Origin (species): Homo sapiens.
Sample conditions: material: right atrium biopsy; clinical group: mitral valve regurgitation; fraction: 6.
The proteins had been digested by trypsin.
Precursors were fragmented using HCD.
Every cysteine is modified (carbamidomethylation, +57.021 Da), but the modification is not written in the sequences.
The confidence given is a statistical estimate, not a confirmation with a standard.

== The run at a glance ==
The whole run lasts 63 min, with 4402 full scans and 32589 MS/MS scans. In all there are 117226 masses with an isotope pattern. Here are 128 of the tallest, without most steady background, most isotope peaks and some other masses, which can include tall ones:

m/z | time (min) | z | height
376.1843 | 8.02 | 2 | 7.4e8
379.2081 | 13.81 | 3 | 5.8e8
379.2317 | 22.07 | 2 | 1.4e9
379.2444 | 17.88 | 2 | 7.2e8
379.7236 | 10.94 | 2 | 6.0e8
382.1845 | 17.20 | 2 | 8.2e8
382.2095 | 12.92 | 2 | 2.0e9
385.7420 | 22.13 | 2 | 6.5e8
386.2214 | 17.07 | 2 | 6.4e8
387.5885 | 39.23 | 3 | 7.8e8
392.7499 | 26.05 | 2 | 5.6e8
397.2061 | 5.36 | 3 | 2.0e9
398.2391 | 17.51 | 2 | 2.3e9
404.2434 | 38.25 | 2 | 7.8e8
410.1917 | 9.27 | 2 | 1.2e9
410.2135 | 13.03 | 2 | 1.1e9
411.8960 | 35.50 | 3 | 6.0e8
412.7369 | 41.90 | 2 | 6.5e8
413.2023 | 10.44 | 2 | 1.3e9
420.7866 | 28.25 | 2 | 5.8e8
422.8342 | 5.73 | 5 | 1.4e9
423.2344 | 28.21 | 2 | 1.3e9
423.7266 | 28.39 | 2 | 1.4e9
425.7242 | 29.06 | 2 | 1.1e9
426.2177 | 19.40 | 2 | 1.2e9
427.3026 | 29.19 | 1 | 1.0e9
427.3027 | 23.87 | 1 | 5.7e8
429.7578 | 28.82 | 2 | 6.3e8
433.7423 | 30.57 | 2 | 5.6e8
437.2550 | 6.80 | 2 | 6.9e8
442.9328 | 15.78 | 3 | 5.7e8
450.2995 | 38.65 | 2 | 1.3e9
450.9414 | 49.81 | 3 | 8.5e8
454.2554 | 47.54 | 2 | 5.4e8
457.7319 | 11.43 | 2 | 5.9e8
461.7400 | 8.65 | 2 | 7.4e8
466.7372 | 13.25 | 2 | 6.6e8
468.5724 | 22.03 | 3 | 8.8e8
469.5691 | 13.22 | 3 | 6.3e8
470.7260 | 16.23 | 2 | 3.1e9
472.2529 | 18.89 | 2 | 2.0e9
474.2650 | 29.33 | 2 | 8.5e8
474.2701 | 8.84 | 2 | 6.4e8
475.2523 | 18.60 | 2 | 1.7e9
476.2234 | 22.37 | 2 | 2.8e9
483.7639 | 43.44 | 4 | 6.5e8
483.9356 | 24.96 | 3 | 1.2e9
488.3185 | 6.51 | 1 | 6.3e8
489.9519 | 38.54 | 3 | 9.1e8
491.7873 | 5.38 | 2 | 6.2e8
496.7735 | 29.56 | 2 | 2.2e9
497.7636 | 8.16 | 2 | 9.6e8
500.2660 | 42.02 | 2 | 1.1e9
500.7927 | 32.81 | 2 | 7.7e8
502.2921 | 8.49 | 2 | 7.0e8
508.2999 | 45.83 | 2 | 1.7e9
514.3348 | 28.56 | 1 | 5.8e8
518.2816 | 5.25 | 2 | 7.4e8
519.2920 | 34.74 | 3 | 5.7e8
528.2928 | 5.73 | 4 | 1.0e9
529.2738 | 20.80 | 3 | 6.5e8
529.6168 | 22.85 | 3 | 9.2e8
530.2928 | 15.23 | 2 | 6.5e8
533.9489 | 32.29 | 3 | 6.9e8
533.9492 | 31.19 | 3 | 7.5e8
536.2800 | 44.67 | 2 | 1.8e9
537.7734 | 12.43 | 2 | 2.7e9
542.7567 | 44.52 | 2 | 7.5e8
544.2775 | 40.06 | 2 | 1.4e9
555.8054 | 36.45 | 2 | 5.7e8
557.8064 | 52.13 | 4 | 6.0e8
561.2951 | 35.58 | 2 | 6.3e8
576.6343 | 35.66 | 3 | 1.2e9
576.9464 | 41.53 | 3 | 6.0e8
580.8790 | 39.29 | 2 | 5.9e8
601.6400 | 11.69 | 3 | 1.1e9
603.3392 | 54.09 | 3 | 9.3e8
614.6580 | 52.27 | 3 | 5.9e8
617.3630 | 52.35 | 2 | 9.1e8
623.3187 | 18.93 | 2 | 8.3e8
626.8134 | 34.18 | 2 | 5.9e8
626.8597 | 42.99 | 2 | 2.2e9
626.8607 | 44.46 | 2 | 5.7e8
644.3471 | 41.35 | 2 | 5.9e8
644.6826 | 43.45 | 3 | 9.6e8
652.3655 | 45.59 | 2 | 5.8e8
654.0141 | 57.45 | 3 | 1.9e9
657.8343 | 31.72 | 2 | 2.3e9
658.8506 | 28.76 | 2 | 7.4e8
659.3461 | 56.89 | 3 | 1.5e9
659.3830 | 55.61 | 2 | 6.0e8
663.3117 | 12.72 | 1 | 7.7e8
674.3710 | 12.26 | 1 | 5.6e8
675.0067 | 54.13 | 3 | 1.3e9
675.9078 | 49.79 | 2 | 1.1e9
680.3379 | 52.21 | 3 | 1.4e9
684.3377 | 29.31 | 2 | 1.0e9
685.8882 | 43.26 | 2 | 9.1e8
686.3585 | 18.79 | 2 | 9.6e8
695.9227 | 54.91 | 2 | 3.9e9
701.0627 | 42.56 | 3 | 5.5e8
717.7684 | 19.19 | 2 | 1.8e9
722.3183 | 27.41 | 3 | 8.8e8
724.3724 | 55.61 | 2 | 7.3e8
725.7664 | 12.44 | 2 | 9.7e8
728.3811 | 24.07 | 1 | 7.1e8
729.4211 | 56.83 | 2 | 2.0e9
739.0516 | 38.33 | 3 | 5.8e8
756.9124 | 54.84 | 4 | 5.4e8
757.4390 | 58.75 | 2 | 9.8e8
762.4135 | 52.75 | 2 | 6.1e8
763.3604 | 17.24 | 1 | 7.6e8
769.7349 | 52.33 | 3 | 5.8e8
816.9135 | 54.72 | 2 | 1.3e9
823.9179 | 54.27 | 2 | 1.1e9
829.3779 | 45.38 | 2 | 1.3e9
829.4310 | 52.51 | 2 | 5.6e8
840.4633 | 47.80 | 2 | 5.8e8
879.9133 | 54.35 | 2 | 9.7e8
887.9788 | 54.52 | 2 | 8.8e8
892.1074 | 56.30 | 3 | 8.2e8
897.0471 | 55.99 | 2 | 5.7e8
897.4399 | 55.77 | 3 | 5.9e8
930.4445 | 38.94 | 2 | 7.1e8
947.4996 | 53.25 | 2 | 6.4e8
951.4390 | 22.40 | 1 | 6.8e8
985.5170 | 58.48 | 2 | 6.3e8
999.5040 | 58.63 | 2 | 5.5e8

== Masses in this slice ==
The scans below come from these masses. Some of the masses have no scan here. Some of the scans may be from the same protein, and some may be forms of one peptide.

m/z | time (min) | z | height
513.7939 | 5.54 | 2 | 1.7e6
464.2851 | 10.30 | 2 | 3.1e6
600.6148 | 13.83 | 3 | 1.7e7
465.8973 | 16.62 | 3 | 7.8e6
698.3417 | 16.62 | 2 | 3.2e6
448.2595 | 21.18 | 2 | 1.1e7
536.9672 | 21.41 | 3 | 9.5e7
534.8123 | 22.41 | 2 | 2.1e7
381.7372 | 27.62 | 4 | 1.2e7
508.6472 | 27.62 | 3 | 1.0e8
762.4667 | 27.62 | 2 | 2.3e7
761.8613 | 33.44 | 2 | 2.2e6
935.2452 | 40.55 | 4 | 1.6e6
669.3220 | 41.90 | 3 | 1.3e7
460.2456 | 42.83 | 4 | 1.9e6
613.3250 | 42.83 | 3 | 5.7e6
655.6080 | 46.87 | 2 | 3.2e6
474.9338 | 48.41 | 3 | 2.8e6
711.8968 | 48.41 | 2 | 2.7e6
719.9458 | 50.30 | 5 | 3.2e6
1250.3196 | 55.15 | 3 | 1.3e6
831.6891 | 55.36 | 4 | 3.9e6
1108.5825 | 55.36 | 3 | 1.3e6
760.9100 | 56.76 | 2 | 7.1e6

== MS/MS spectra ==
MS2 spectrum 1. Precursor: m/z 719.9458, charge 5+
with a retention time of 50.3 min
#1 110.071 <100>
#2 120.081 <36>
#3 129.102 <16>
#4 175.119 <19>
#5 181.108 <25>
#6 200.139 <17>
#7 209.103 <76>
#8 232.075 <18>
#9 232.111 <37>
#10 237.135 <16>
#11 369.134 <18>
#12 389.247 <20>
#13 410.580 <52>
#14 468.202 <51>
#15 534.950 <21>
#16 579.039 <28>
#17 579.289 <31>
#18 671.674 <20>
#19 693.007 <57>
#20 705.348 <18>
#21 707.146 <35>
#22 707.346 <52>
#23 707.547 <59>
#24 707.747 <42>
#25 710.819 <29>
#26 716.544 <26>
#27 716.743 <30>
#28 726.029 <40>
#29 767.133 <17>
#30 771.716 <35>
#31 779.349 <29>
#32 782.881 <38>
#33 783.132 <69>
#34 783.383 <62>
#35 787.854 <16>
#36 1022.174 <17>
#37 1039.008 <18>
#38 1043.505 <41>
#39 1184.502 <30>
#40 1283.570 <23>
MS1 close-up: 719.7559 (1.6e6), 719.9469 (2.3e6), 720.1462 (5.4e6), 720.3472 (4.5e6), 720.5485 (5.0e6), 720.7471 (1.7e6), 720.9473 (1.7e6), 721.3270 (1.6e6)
Labelled peaks:
* 175.12 = y1
* 410.58 = y10+++
* 534.95 = y13+++
* 1039.01 = y18++
* 693.01 = y18+++
* 726.03 = y19+++
* 771.72 = y20+++
* 1043.51 = y27+++
* 209.10 = b2
* 369.13 = b3
* 468.20 = b4
* 779.35 = b7
* 1184.50 = b10
* 1283.57 = b11
* 710.82 = b12++
* 181.11 = a2
* 707.15 = precursor-CH4SO^5
* 716.54 = precursor-NH3^5
* 232.08 = internal AC
* 237.14 = internal VH
* 110.07 = immonium H
* 120.08 = immonium F
* 707.35 = precursor-CH4SO^5 13C
* 707.55 = precursor-CH4SO^5 13C2
* 707.75 = precursor-CH4SO^5 13C3
* 716.74 = precursor-NH3^5 13C
Candidate sequences:
* HACVPVDFEEVHVSSNADEEDIRNAIM(+15.99)AIRR (confidence 0.90)

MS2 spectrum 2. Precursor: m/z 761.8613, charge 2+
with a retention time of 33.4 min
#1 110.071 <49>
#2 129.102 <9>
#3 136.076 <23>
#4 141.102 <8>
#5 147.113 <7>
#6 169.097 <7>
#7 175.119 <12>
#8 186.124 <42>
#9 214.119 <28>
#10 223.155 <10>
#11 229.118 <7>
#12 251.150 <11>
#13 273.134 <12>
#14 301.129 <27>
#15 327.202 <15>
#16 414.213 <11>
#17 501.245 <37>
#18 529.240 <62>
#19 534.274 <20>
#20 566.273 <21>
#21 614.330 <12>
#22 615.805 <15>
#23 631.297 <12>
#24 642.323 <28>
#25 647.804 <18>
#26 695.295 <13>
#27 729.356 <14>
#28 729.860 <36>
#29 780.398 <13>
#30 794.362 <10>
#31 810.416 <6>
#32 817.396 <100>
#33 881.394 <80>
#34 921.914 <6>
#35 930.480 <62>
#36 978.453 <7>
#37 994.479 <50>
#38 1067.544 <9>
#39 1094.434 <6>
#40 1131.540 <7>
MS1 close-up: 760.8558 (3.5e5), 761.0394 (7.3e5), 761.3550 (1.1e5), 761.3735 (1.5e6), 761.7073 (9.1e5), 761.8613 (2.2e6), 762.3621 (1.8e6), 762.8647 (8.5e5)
Labelled peaks:
* 175.12 = y1
* 695.30 = y5
* 794.36 = y6
* 881.39 = y7
* 994.48 = y8
* 1131.54 = y9
* 566.27 = y9++
* 647.80 = y10++
* 229.12 = b2
* 529.24 = b4
* 642.32 = b5
* 729.36 = b6
* 631.30 = y5-CH4SO
* 817.40 = y7-CH4SO
* 930.48 = y8-CH4SO
* 1067.54 = y9-CH4SO
* 534.27 = y9-CH4SO++
* 615.81 = y10-CH4SO++
* 810.42 = b7-H2O
* 501.25 = a4
* 614.33 = a5
* 729.86 = precursor-CH4SO++
* 223.16 = internal HI-CO
* 251.15 = internal HI
* 273.13 = internal YH-CO
* 301.13 = internal YH
* 414.21 = internal YHI
* 110.07 = immonium H
* 136.08 = immonium Y
Candidate sequences:
* LDYHISVQNM(+15.99)MR (confidence 0.55)
* LDYHISVQNMM(+15.99)R (confidence 0.45)
Same sequence; the site is what is uncertain.

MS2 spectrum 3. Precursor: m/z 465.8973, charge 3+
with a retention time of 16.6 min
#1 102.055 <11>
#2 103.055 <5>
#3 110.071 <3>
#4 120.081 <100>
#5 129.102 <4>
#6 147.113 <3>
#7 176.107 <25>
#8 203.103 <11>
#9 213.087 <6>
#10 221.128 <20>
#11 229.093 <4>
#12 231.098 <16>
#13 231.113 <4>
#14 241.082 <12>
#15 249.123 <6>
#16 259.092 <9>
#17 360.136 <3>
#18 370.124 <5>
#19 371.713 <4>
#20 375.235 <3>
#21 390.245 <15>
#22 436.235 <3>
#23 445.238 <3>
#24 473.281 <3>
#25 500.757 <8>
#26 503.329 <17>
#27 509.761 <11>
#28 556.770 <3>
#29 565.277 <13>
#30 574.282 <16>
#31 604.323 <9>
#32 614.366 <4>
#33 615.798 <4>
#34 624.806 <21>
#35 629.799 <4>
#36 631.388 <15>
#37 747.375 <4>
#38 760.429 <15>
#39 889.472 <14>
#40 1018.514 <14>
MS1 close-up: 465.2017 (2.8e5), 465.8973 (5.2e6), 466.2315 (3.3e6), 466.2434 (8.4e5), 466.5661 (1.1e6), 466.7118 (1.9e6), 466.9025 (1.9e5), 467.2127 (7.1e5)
Labelled peaks:
* 147.11 = y1
* 390.25 = y3
* 503.33 = y4
* 631.39 = y5
* 760.43 = y6
* 889.47 = y7
* 445.24 = y7++
* 1018.51 = y8
* 509.76 = y8++
* 574.28 = y9++
* 624.81 = y10++
* 249.12 = b2
* 129.10 = y1-H2O
* 614.37 = y5-NH3
* 371.71 = y6-H2O++
* 436.24 = y7-H2O++
* 500.76 = y8-H2O++
* 565.28 = y9-H2O++
* 615.80 = y10-H2O++
* 231.11 = b2-H2O
* 221.13 = a2
* 203.10 = internal TE-CO
* 213.09 = internal TE-H2O
* 231.10 = internal TE
* 241.08 = internal EE-H2O
* 259.09 = internal EE
* 360.14 = internal TEE
* 102.06 = immonium E
* 120.08 = immonium F
Candidate sequences:
* FTEEEEQLSRK (confidence 0.99)

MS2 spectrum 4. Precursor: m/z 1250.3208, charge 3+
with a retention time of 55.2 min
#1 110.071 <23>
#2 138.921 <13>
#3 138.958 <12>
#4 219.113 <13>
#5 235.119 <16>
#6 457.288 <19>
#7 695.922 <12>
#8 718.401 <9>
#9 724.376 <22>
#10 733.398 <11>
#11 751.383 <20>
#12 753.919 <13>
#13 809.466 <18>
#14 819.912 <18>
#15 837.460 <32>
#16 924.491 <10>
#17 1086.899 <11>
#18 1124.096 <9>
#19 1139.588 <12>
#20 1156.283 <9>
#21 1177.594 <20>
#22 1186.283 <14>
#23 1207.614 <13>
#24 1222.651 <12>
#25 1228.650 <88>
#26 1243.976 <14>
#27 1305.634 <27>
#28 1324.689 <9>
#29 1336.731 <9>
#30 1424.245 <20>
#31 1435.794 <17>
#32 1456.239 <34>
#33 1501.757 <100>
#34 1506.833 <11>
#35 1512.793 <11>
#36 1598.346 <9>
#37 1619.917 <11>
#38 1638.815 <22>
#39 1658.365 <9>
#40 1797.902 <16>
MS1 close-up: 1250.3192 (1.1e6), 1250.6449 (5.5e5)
Labelled peaks:
* 457.29 = y4
* 733.40 = y6
* 1305.63 = y12
* 1501.76 = y14
* 751.38 = y14++
* 1638.82 = y15
* 819.91 = y15++
* 1456.24 = y27++
* 1512.79 = y28++
* 1658.37 = y31++
* 1139.59 = y32+++
* 219.11 = b2
* 724.38 = b7
* 837.46 = b8
* 924.49 = b9
* 1336.73 = b13
* 1435.79 = b14
* 718.40 = b14++
* 1506.83 = b15
* 753.92 = b15++
* 1619.92 = b16
* 1124.10 = b21++
* 1424.25 = y27-CH4SO++
* 809.47 = a8
* 1228.65 = precursor-CH4SO+++
* 1243.98 = precursor-H2O+++
* 235.12 = internal PH
* 110.07 = immonium H
Candidate sequences:
* AFLTGPHISLADLVAITELM(+15.99)HPVGAGCQVFEGRPK as its M+1 isotope (confidence 0.90)

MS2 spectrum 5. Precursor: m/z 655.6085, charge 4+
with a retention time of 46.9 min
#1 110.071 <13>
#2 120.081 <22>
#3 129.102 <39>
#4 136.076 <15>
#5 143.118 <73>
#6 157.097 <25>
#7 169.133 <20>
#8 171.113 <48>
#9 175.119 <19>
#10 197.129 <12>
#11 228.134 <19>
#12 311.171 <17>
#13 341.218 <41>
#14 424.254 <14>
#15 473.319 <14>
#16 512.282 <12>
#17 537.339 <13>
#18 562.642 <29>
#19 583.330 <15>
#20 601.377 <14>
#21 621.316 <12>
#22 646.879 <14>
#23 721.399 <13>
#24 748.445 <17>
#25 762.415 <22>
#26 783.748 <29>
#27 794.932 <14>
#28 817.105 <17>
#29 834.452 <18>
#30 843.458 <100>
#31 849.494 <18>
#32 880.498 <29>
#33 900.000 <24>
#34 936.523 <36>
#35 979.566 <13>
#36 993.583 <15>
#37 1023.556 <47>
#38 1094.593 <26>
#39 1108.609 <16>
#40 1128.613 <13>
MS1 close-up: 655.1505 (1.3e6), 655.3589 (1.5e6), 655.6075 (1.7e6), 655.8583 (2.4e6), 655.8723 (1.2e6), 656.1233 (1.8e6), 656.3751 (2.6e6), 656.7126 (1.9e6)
Labelled peaks:
* 175.12 = y1
* 473.32 = y4
* 601.38 = y5
* 748.45 = y6
* 849.49 = y7
* 936.52 = y8
* 1023.56 = y9
* 512.28 = y9++
* 1094.59 = y10
* 621.32 = y11++
* 783.75 = y23+++
* 171.11 = b2
* 979.57 = b11
* 143.12 = a2
* 129.10 = internal VG-CO
* 157.10 = internal VG
* 228.13 = internal VGA
* 341.22 = internal LVGA
* 120.08 = immonium F
Candidate sequences:
* GLVGAVARPTGGIIDM(+15.99)ASSTFQGIKR as its M+1 isotope (confidence 0.90)

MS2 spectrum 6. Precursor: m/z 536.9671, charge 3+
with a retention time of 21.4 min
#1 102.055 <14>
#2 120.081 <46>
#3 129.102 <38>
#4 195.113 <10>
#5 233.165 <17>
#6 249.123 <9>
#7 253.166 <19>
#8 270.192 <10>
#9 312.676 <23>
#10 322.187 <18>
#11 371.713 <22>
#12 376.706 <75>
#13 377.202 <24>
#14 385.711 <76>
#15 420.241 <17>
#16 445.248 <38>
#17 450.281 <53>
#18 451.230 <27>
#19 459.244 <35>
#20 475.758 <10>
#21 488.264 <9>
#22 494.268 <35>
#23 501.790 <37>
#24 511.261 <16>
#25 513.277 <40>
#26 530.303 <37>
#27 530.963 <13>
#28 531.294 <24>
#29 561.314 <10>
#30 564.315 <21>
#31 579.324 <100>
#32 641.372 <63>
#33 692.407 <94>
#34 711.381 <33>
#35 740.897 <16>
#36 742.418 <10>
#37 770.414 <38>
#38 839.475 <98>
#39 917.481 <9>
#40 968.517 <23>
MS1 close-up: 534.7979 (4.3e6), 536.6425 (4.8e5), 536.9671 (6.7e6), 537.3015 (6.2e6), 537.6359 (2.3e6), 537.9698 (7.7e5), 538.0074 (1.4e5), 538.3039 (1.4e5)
Labelled peaks: none
Candidate sequences: no peptide assigned

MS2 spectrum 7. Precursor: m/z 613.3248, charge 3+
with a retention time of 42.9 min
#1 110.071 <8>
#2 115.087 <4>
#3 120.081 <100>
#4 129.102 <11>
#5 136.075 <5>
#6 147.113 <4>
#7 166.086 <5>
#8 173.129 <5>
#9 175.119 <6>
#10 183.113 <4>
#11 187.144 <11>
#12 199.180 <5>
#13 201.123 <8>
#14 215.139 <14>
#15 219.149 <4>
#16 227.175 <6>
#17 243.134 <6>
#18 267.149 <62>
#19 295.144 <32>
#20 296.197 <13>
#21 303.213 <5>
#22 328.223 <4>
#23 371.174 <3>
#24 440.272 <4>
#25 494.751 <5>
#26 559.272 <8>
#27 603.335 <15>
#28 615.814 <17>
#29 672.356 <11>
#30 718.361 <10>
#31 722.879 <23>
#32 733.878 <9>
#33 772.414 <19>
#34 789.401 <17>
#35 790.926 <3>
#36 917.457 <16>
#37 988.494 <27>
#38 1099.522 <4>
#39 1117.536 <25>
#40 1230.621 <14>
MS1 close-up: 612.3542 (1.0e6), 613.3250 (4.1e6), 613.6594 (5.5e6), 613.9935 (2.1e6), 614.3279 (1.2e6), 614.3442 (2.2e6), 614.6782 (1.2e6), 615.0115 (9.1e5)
Labelled peaks:
* 147.11 = y1
* 303.21 = y2
* 440.27 = y3
* 603.34 = y4
* 718.36 = y5
* 789.40 = y6
* 917.46 = y7
* 988.49 = y8
* 494.75 = y8++
* 1117.54 = y9
* 559.27 = y9++
* 1230.62 = y10
* 615.81 = y10++
* 672.36 = y11++
* 722.88 = y12++
* 772.41 = y13++
* 295.14 = b2
* 129.10 = y1-H2O
* 1099.52 = y9-H2O
* 267.15 = a2
* 173.13 = internal VT-CO
* 183.11 = internal VT-H2O
* 187.14 = internal TL-CO
* 199.18 = internal LL-CO
* 201.12 = internal VT
* 215.14 = internal TL
* 227.18 = internal LL
* 243.13 = internal LE
* 328.22 = internal TLL
* 110.07 = immonium H
* 120.08 = immonium F
* 136.08 = immonium Y
Candidate sequences:
* FFVTLLEAQADYHRK (confidence 0.99)

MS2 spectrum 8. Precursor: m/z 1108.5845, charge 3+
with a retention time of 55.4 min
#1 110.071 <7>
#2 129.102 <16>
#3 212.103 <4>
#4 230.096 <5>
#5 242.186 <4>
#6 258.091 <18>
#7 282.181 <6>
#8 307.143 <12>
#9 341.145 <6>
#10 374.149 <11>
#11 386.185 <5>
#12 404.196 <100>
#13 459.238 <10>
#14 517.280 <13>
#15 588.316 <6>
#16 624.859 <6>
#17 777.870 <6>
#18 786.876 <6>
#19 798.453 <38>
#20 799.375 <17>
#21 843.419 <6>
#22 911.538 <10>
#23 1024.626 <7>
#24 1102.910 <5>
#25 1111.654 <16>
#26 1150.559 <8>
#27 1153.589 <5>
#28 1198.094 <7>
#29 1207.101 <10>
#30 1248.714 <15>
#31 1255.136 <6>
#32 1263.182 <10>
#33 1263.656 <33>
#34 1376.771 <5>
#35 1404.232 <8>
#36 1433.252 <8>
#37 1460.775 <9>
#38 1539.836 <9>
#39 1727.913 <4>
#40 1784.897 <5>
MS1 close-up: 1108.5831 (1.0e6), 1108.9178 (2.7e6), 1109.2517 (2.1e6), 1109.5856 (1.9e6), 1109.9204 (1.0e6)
Labelled peaks:
* 307.14 = y2
* 404.20 = y3
* 517.28 = y4
* 588.32 = y5
* 798.45 = y7
* 911.54 = y8
* 1024.63 = y9
* 1111.65 = y10
* 1248.71 = y11
* 624.86 = y11++
* 1376.77 = y12
* 1539.84 = y13
* 1263.18 = y23++
* 1433.25 = y26++
* 242.19 = b2
* 459.24 = b4
* 799.38 = b7
* 786.88 = b15++
* 843.42 = b16++
* 1784.90 = b17
* 1150.56 = b21++
* 1207.10 = b22++
* 1404.23 = b26++
* 1460.78 = b27++
* 129.10 = y1-H2O
* 386.19 = y3-H2O
* 282.18 = b3-NH3
* 777.87 = b15-H2O++
* 1198.09 = b22-H2O++
* 1255.14 = b23-NH3++
* 1102.91 = precursor-NH3+++
* 212.10 = internal PN
* 230.10 = internal CP-CO
* 258.09 = internal CP
* 341.15 = internal PNE
* 110.07 = immonium H
Candidate sequences:
* LKGCPNEPNFGSLSALVYQHSIIPLALPCK (confidence 0.99)

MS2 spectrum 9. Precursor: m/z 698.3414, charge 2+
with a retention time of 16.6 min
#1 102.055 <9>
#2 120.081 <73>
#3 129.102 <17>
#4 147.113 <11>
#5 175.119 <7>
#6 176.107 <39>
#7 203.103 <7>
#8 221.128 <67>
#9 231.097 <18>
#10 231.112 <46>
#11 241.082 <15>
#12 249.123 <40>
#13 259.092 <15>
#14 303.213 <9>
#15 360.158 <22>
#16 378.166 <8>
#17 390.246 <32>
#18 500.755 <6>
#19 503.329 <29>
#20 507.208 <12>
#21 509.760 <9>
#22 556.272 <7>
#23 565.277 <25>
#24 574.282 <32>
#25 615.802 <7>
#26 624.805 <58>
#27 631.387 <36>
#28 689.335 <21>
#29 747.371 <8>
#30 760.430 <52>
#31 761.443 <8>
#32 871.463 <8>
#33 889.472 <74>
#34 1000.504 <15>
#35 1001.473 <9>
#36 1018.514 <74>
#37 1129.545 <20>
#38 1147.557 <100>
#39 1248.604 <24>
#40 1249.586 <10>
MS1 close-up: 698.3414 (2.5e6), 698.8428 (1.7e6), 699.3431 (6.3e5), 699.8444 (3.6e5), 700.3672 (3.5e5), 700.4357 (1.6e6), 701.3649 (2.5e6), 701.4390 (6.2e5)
The same neutral mass as scan 3, in a different charge state and at about the same time. Recurring here: that scan's y4, y5, y6, y7, y8, y8++, y9++ and y10++.
Labelled peaks:
* 147.11 = y1
* 303.21 = y2
* 390.25 = y3
* 503.33 = y4
* 631.39 = y5
* 760.43 = y6
* 889.47 = y7
* 1018.51 = y8
* 509.76 = y8++
* 1147.56 = y9
* 574.28 = y9++
* 1248.60 = y10
* 624.81 = y10++
* 249.12 = b2
* 378.17 = b3
* 507.21 = b4
* 129.10 = y1-H2O
* 871.46 = y7-H2O
* 1000.50 = y8-H2O
* 500.76 = y8-H2O++
* 1129.55 = y9-H2O
* 565.28 = y9-H2O++
* 615.80 = y10-H2O++
* 231.11 = b2-H2O
* 360.16 = b3-H2O
* 221.13 = a2
* 689.34 = precursor-H2O++
* 203.10 = internal TE-CO
* 231.10 = internal TE
* 241.08 = internal EE-H2O
* 259.09 = internal EE
* 102.06 = immonium E
* 120.08 = immonium F
Candidate sequences:
* FTEEEEQLSRK (confidence 0.99)

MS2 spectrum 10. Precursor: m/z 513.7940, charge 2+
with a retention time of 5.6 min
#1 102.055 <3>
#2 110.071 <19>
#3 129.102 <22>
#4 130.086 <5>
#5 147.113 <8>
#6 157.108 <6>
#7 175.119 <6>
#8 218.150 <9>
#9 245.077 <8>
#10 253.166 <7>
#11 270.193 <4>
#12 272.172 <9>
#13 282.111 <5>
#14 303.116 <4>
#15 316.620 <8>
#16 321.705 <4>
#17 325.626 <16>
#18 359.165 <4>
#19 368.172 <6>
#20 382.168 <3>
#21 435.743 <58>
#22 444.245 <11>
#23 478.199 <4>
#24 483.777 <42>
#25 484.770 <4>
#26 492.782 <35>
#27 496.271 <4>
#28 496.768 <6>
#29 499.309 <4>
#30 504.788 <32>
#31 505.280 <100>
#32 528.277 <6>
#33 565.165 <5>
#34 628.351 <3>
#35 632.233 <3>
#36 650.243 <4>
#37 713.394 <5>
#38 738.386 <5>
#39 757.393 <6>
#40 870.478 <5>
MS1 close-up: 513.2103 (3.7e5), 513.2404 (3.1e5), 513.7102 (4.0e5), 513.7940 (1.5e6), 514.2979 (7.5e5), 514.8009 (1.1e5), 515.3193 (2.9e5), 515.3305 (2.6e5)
Labelled peaks:
* 175.12 = y1
* 272.17 = y2
* 499.31 = y4
* 628.35 = y5
* 757.39 = y6
* 270.19 = b2
* 528.28 = b4
* 157.11 = y1-H2O
* 253.17 = b2-NH3
* 738.39 = b6-NH3
* 504.79 = precursor-H2O++
* 505.28 = precursor-NH3++
* 102.06 = immonium E
Candidate sequences:
* LREEARPR (confidence 0.99)

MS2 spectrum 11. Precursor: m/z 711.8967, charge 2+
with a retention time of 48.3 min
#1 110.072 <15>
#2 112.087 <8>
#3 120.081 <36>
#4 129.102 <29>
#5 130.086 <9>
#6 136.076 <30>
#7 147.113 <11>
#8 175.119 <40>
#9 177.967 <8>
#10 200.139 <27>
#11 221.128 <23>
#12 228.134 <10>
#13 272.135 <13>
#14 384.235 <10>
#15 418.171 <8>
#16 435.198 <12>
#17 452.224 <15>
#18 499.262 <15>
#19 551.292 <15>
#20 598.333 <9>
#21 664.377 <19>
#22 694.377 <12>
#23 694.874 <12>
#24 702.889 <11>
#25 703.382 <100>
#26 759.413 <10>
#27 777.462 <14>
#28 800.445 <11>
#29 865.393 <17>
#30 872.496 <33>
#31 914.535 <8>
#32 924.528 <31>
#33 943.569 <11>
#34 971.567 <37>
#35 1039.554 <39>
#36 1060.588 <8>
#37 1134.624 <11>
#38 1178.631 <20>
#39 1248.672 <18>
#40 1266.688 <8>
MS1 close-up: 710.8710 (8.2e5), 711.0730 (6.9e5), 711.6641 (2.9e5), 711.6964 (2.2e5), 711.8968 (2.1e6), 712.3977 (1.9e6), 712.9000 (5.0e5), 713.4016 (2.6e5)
Labelled peaks:
* 175.12 = y1
* 452.22 = y3
* 551.29 = y4
* 664.38 = y5
* 777.46 = y6
* 924.53 = y7
* 1039.55 = y8
* 598.33 = y9++
* 228.13 = b2
* 384.24 = b3
* 499.26 = b4
* 759.41 = b6
* 872.50 = b7
* 971.57 = b8
* 1134.62 = b9
* 1248.67 = b10
* 272.14 = y2-NH3
* 435.20 = y3-NH3
* 1178.63 = y9-NH3
* 200.14 = a2
* 943.57 = a8
* 702.89 = precursor-H2O++
* 703.38 = precursor-NH3++
* 112.09 = immonium R-NH3
* 120.08 = immonium F
* 136.08 = immonium Y
Candidate sequences:
* NLRDFLLVYNR (confidence 0.99)

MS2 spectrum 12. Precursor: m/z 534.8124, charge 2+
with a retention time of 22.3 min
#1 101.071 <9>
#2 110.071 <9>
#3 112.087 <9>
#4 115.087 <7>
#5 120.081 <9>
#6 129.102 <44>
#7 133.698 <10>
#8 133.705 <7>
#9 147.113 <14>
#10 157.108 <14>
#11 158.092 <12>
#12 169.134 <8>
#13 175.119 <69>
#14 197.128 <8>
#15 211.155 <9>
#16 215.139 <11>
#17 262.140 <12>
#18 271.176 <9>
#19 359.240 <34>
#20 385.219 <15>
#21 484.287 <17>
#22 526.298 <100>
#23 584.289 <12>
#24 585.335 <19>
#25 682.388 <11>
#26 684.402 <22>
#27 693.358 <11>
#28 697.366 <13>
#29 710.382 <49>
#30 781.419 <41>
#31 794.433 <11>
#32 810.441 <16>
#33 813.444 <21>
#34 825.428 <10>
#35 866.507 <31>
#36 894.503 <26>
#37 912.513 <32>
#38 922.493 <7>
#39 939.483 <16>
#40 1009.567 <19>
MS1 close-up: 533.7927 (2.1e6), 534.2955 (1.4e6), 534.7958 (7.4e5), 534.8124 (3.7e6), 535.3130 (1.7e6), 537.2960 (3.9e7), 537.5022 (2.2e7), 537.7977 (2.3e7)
Labelled peaks:
* 175.12 = y1
* 359.24 = y3
* 585.34 = y5
* 684.40 = y6
* 813.44 = y7
* 912.51 = y8
* 385.22 = b3
* 484.29 = b4
* 710.38 = b6
* 781.42 = b7
* 894.50 = b8
* 157.11 = y1-H2O
* 158.09 = y1-NH3
* 271.18 = y2-NH3
* 693.36 = b6-NH3
* 682.39 = a6
* 866.51 = a8
* 526.30 = precursor-NH3++
* 169.13 = internal VP-CO
* 197.13 = internal VP
* 112.09 = immonium R-NH3
Candidate sequences:
* RVEVPEALR (confidence 0.99)

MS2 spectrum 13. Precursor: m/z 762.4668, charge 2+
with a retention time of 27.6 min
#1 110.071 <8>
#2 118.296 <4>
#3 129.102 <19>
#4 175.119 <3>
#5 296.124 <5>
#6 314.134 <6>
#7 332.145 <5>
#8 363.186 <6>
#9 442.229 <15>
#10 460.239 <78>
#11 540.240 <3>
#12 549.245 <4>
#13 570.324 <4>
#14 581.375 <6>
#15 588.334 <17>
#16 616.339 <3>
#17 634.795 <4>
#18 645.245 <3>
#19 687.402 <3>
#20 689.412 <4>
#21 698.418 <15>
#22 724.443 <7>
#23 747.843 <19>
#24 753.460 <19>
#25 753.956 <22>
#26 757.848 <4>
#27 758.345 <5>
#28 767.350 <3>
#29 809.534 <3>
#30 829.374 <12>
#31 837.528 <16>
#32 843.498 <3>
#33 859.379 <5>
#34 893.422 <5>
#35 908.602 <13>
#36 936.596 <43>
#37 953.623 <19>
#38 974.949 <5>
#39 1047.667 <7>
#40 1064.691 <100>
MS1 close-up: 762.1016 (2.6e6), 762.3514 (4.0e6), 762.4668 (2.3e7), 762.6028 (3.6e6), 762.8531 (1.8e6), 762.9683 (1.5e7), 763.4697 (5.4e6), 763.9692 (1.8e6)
Labelled peaks:
* 363.19 = y3
* 460.24 = y4
* 588.33 = y5
* 687.40 = y6
* 724.44 = b6
* 837.53 = b7
* 936.60 = b8
* 1064.69 = b9
* 581.38 = b10++
* 689.41 = b12++
* 129.10 = y1-H2O
* 442.23 = y4-H2O
* 570.32 = y5-H2O
* 1047.67 = b9-NH3
* 809.53 = a7
* 908.60 = a8
* 753.46 = precursor-H2O++
* 753.96 = precursor-NH3++
* 296.12 = internal PSE-H2O
* 314.13 = internal PSE
Candidate sequences:
* RLQVNLLVKPSEK (confidence 0.99)

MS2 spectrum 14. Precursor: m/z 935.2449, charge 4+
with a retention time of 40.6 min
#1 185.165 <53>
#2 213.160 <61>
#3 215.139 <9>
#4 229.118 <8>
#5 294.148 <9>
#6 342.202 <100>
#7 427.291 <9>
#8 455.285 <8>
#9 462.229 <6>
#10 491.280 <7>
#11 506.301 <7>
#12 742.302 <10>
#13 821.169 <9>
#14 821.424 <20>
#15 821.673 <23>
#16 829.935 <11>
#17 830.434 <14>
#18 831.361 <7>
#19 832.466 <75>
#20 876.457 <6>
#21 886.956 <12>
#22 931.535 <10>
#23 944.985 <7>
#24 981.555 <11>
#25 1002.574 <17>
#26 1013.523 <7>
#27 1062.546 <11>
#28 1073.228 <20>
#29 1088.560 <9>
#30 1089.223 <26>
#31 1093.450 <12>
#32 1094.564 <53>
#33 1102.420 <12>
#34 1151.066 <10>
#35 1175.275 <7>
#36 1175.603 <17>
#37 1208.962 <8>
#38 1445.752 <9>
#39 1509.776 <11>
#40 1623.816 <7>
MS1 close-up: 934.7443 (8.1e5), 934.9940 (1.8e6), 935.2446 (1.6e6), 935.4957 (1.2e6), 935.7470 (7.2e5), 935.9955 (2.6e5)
Labelled peaks:
* 294.15 = y2
* 506.30 = y4
* 981.56 = y8
* 491.28 = y8++
* 1509.78 = y13
* 1623.82 = y14
* 876.46 = y15++
* 944.99 = y16++
* 1094.56 = y28+++
* 1175.28 = y30+++
* 213.16 = b2
* 342.20 = b3
* 455.29 = b4
* 185.17 = a2
* 427.29 = a4
* 229.12 = internal VE
* 1175.60 = y30+++ 13C
Candidate sequences:
* IVEIPFNSTNKYQLSIHKNPNTSEPQHLLVM(+15.99)K as its M+2 isotope (confidence 0.85)

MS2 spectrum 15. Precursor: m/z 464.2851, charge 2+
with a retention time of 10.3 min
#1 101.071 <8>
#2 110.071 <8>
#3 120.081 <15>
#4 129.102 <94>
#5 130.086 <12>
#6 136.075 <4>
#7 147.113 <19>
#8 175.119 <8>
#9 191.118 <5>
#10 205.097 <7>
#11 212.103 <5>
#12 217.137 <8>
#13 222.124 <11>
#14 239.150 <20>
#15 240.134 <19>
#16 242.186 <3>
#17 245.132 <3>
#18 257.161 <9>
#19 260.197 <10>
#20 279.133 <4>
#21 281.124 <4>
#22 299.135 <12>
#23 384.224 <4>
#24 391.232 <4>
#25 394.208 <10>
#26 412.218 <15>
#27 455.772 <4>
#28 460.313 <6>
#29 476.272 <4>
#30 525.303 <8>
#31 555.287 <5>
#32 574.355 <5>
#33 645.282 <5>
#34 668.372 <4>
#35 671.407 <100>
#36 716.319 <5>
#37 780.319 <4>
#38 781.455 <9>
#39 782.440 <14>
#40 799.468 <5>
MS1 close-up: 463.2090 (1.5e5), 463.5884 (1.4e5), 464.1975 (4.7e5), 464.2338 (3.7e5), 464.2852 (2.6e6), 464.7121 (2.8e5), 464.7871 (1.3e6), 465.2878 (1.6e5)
Labelled peaks:
* 147.11 = y1
* 260.20 = y2
* 460.31 = y4
* 574.36 = y5
* 671.41 = y6
* 799.47 = y7
* 257.16 = b2
* 555.29 = b5
* 668.37 = b6
* 781.46 = b7
* 391.23 = b7++
* 129.10 = y1-H2O
* 130.09 = y1-NH3
* 242.19 = y2-H2O
* 782.44 = y7-NH3
* 239.15 = b2-H2O
* 240.13 = b2-NH3
* 455.77 = precursor-NH3++
* 212.10 = internal PN
* 281.12 = internal PNS-H2O
* 299.14 = internal PNS
* 412.22 = internal PNSI
* 525.30 = internal PNSIL
* 101.07 = immonium Q
Candidate sequences:
* KQPNSILK (confidence 0.99)

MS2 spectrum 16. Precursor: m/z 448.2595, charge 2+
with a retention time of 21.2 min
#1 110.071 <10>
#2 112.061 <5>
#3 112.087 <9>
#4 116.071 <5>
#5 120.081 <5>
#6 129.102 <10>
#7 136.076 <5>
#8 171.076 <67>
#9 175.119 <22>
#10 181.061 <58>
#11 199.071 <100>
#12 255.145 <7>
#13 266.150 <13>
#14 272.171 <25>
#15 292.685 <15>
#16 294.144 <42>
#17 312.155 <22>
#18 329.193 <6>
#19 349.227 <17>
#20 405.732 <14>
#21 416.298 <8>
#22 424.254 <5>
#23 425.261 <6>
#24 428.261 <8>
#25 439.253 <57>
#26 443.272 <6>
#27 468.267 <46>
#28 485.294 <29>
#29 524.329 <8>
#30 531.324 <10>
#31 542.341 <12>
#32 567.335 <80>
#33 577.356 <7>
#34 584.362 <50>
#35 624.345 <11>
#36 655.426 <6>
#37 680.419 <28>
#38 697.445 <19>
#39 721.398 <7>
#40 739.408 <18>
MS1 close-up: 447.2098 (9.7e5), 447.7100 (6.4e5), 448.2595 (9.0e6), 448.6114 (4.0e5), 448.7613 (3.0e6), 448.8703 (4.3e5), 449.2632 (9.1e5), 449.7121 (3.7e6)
Labelled peaks: none
Candidate sequences: unassigned

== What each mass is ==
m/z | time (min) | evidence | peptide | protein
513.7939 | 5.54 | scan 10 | LREEARPR | LEMD2
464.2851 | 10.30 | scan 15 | KQPNSILK | LMOD2
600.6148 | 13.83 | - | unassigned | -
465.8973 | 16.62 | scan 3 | FTEEEEQLSRK | CES2
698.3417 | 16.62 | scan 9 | FTEEEEQLSRK | CES2
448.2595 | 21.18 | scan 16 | unassigned | -
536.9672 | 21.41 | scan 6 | unassigned | -
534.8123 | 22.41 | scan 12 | RVEVPEALR | LMOD2
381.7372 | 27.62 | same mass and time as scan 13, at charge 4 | RLQVNLLVKPSEK | CD36
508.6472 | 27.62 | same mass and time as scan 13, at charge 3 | RLQVNLLVKPSEK | CD36
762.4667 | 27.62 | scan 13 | RLQVNLLVKPSEK | CD36
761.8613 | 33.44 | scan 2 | LDYHISVQNM(+15.99)MR (site uncertain) | ATP5PB
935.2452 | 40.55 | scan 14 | IVEIPFNSTNKYQLSIHKNPNTSEPQHLLVM(+15.99)K as its M+2 isotope | ATP1A1
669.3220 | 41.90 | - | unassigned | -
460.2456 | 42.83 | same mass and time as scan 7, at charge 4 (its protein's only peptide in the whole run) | FFVTLLEAQADYHRK | ARHGAP17 (rests on one peptide)
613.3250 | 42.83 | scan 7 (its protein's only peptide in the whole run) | FFVTLLEAQADYHRK | ARHGAP17 (rests on one peptide)
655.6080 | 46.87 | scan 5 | GLVGAVARPTGGIIDM(+15.99)ASSTFQGIKR as its M+1 isotope | VPS13A
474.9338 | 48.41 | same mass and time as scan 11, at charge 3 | NLRDFLLVYNR | TIMM10B
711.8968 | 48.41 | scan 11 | NLRDFLLVYNR | TIMM10B
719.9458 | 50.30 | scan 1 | HACVPVDFEEVHVSSNADEEDIRNAIM(+15.99)AIRR | IDH3G
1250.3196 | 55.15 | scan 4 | AFLTGPHISLADLVAITELM(+15.99)HPVGAGCQVFEGRPK as its M+1 isotope | GSTT1
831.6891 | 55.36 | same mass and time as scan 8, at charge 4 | LKGCPNEPNFGSLSALVYQHSIIPLALPCK | TNS1
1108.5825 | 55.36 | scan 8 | LKGCPNEPNFGSLSALVYQHSIIPLALPCK | TNS1
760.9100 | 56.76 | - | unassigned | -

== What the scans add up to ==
- Scans 12 and 15: 2 peptides of Leiomodin-2 (LMOD2, Q6P5Q4). These scans cover residues 487-494 and 539-547 of its 547 residues.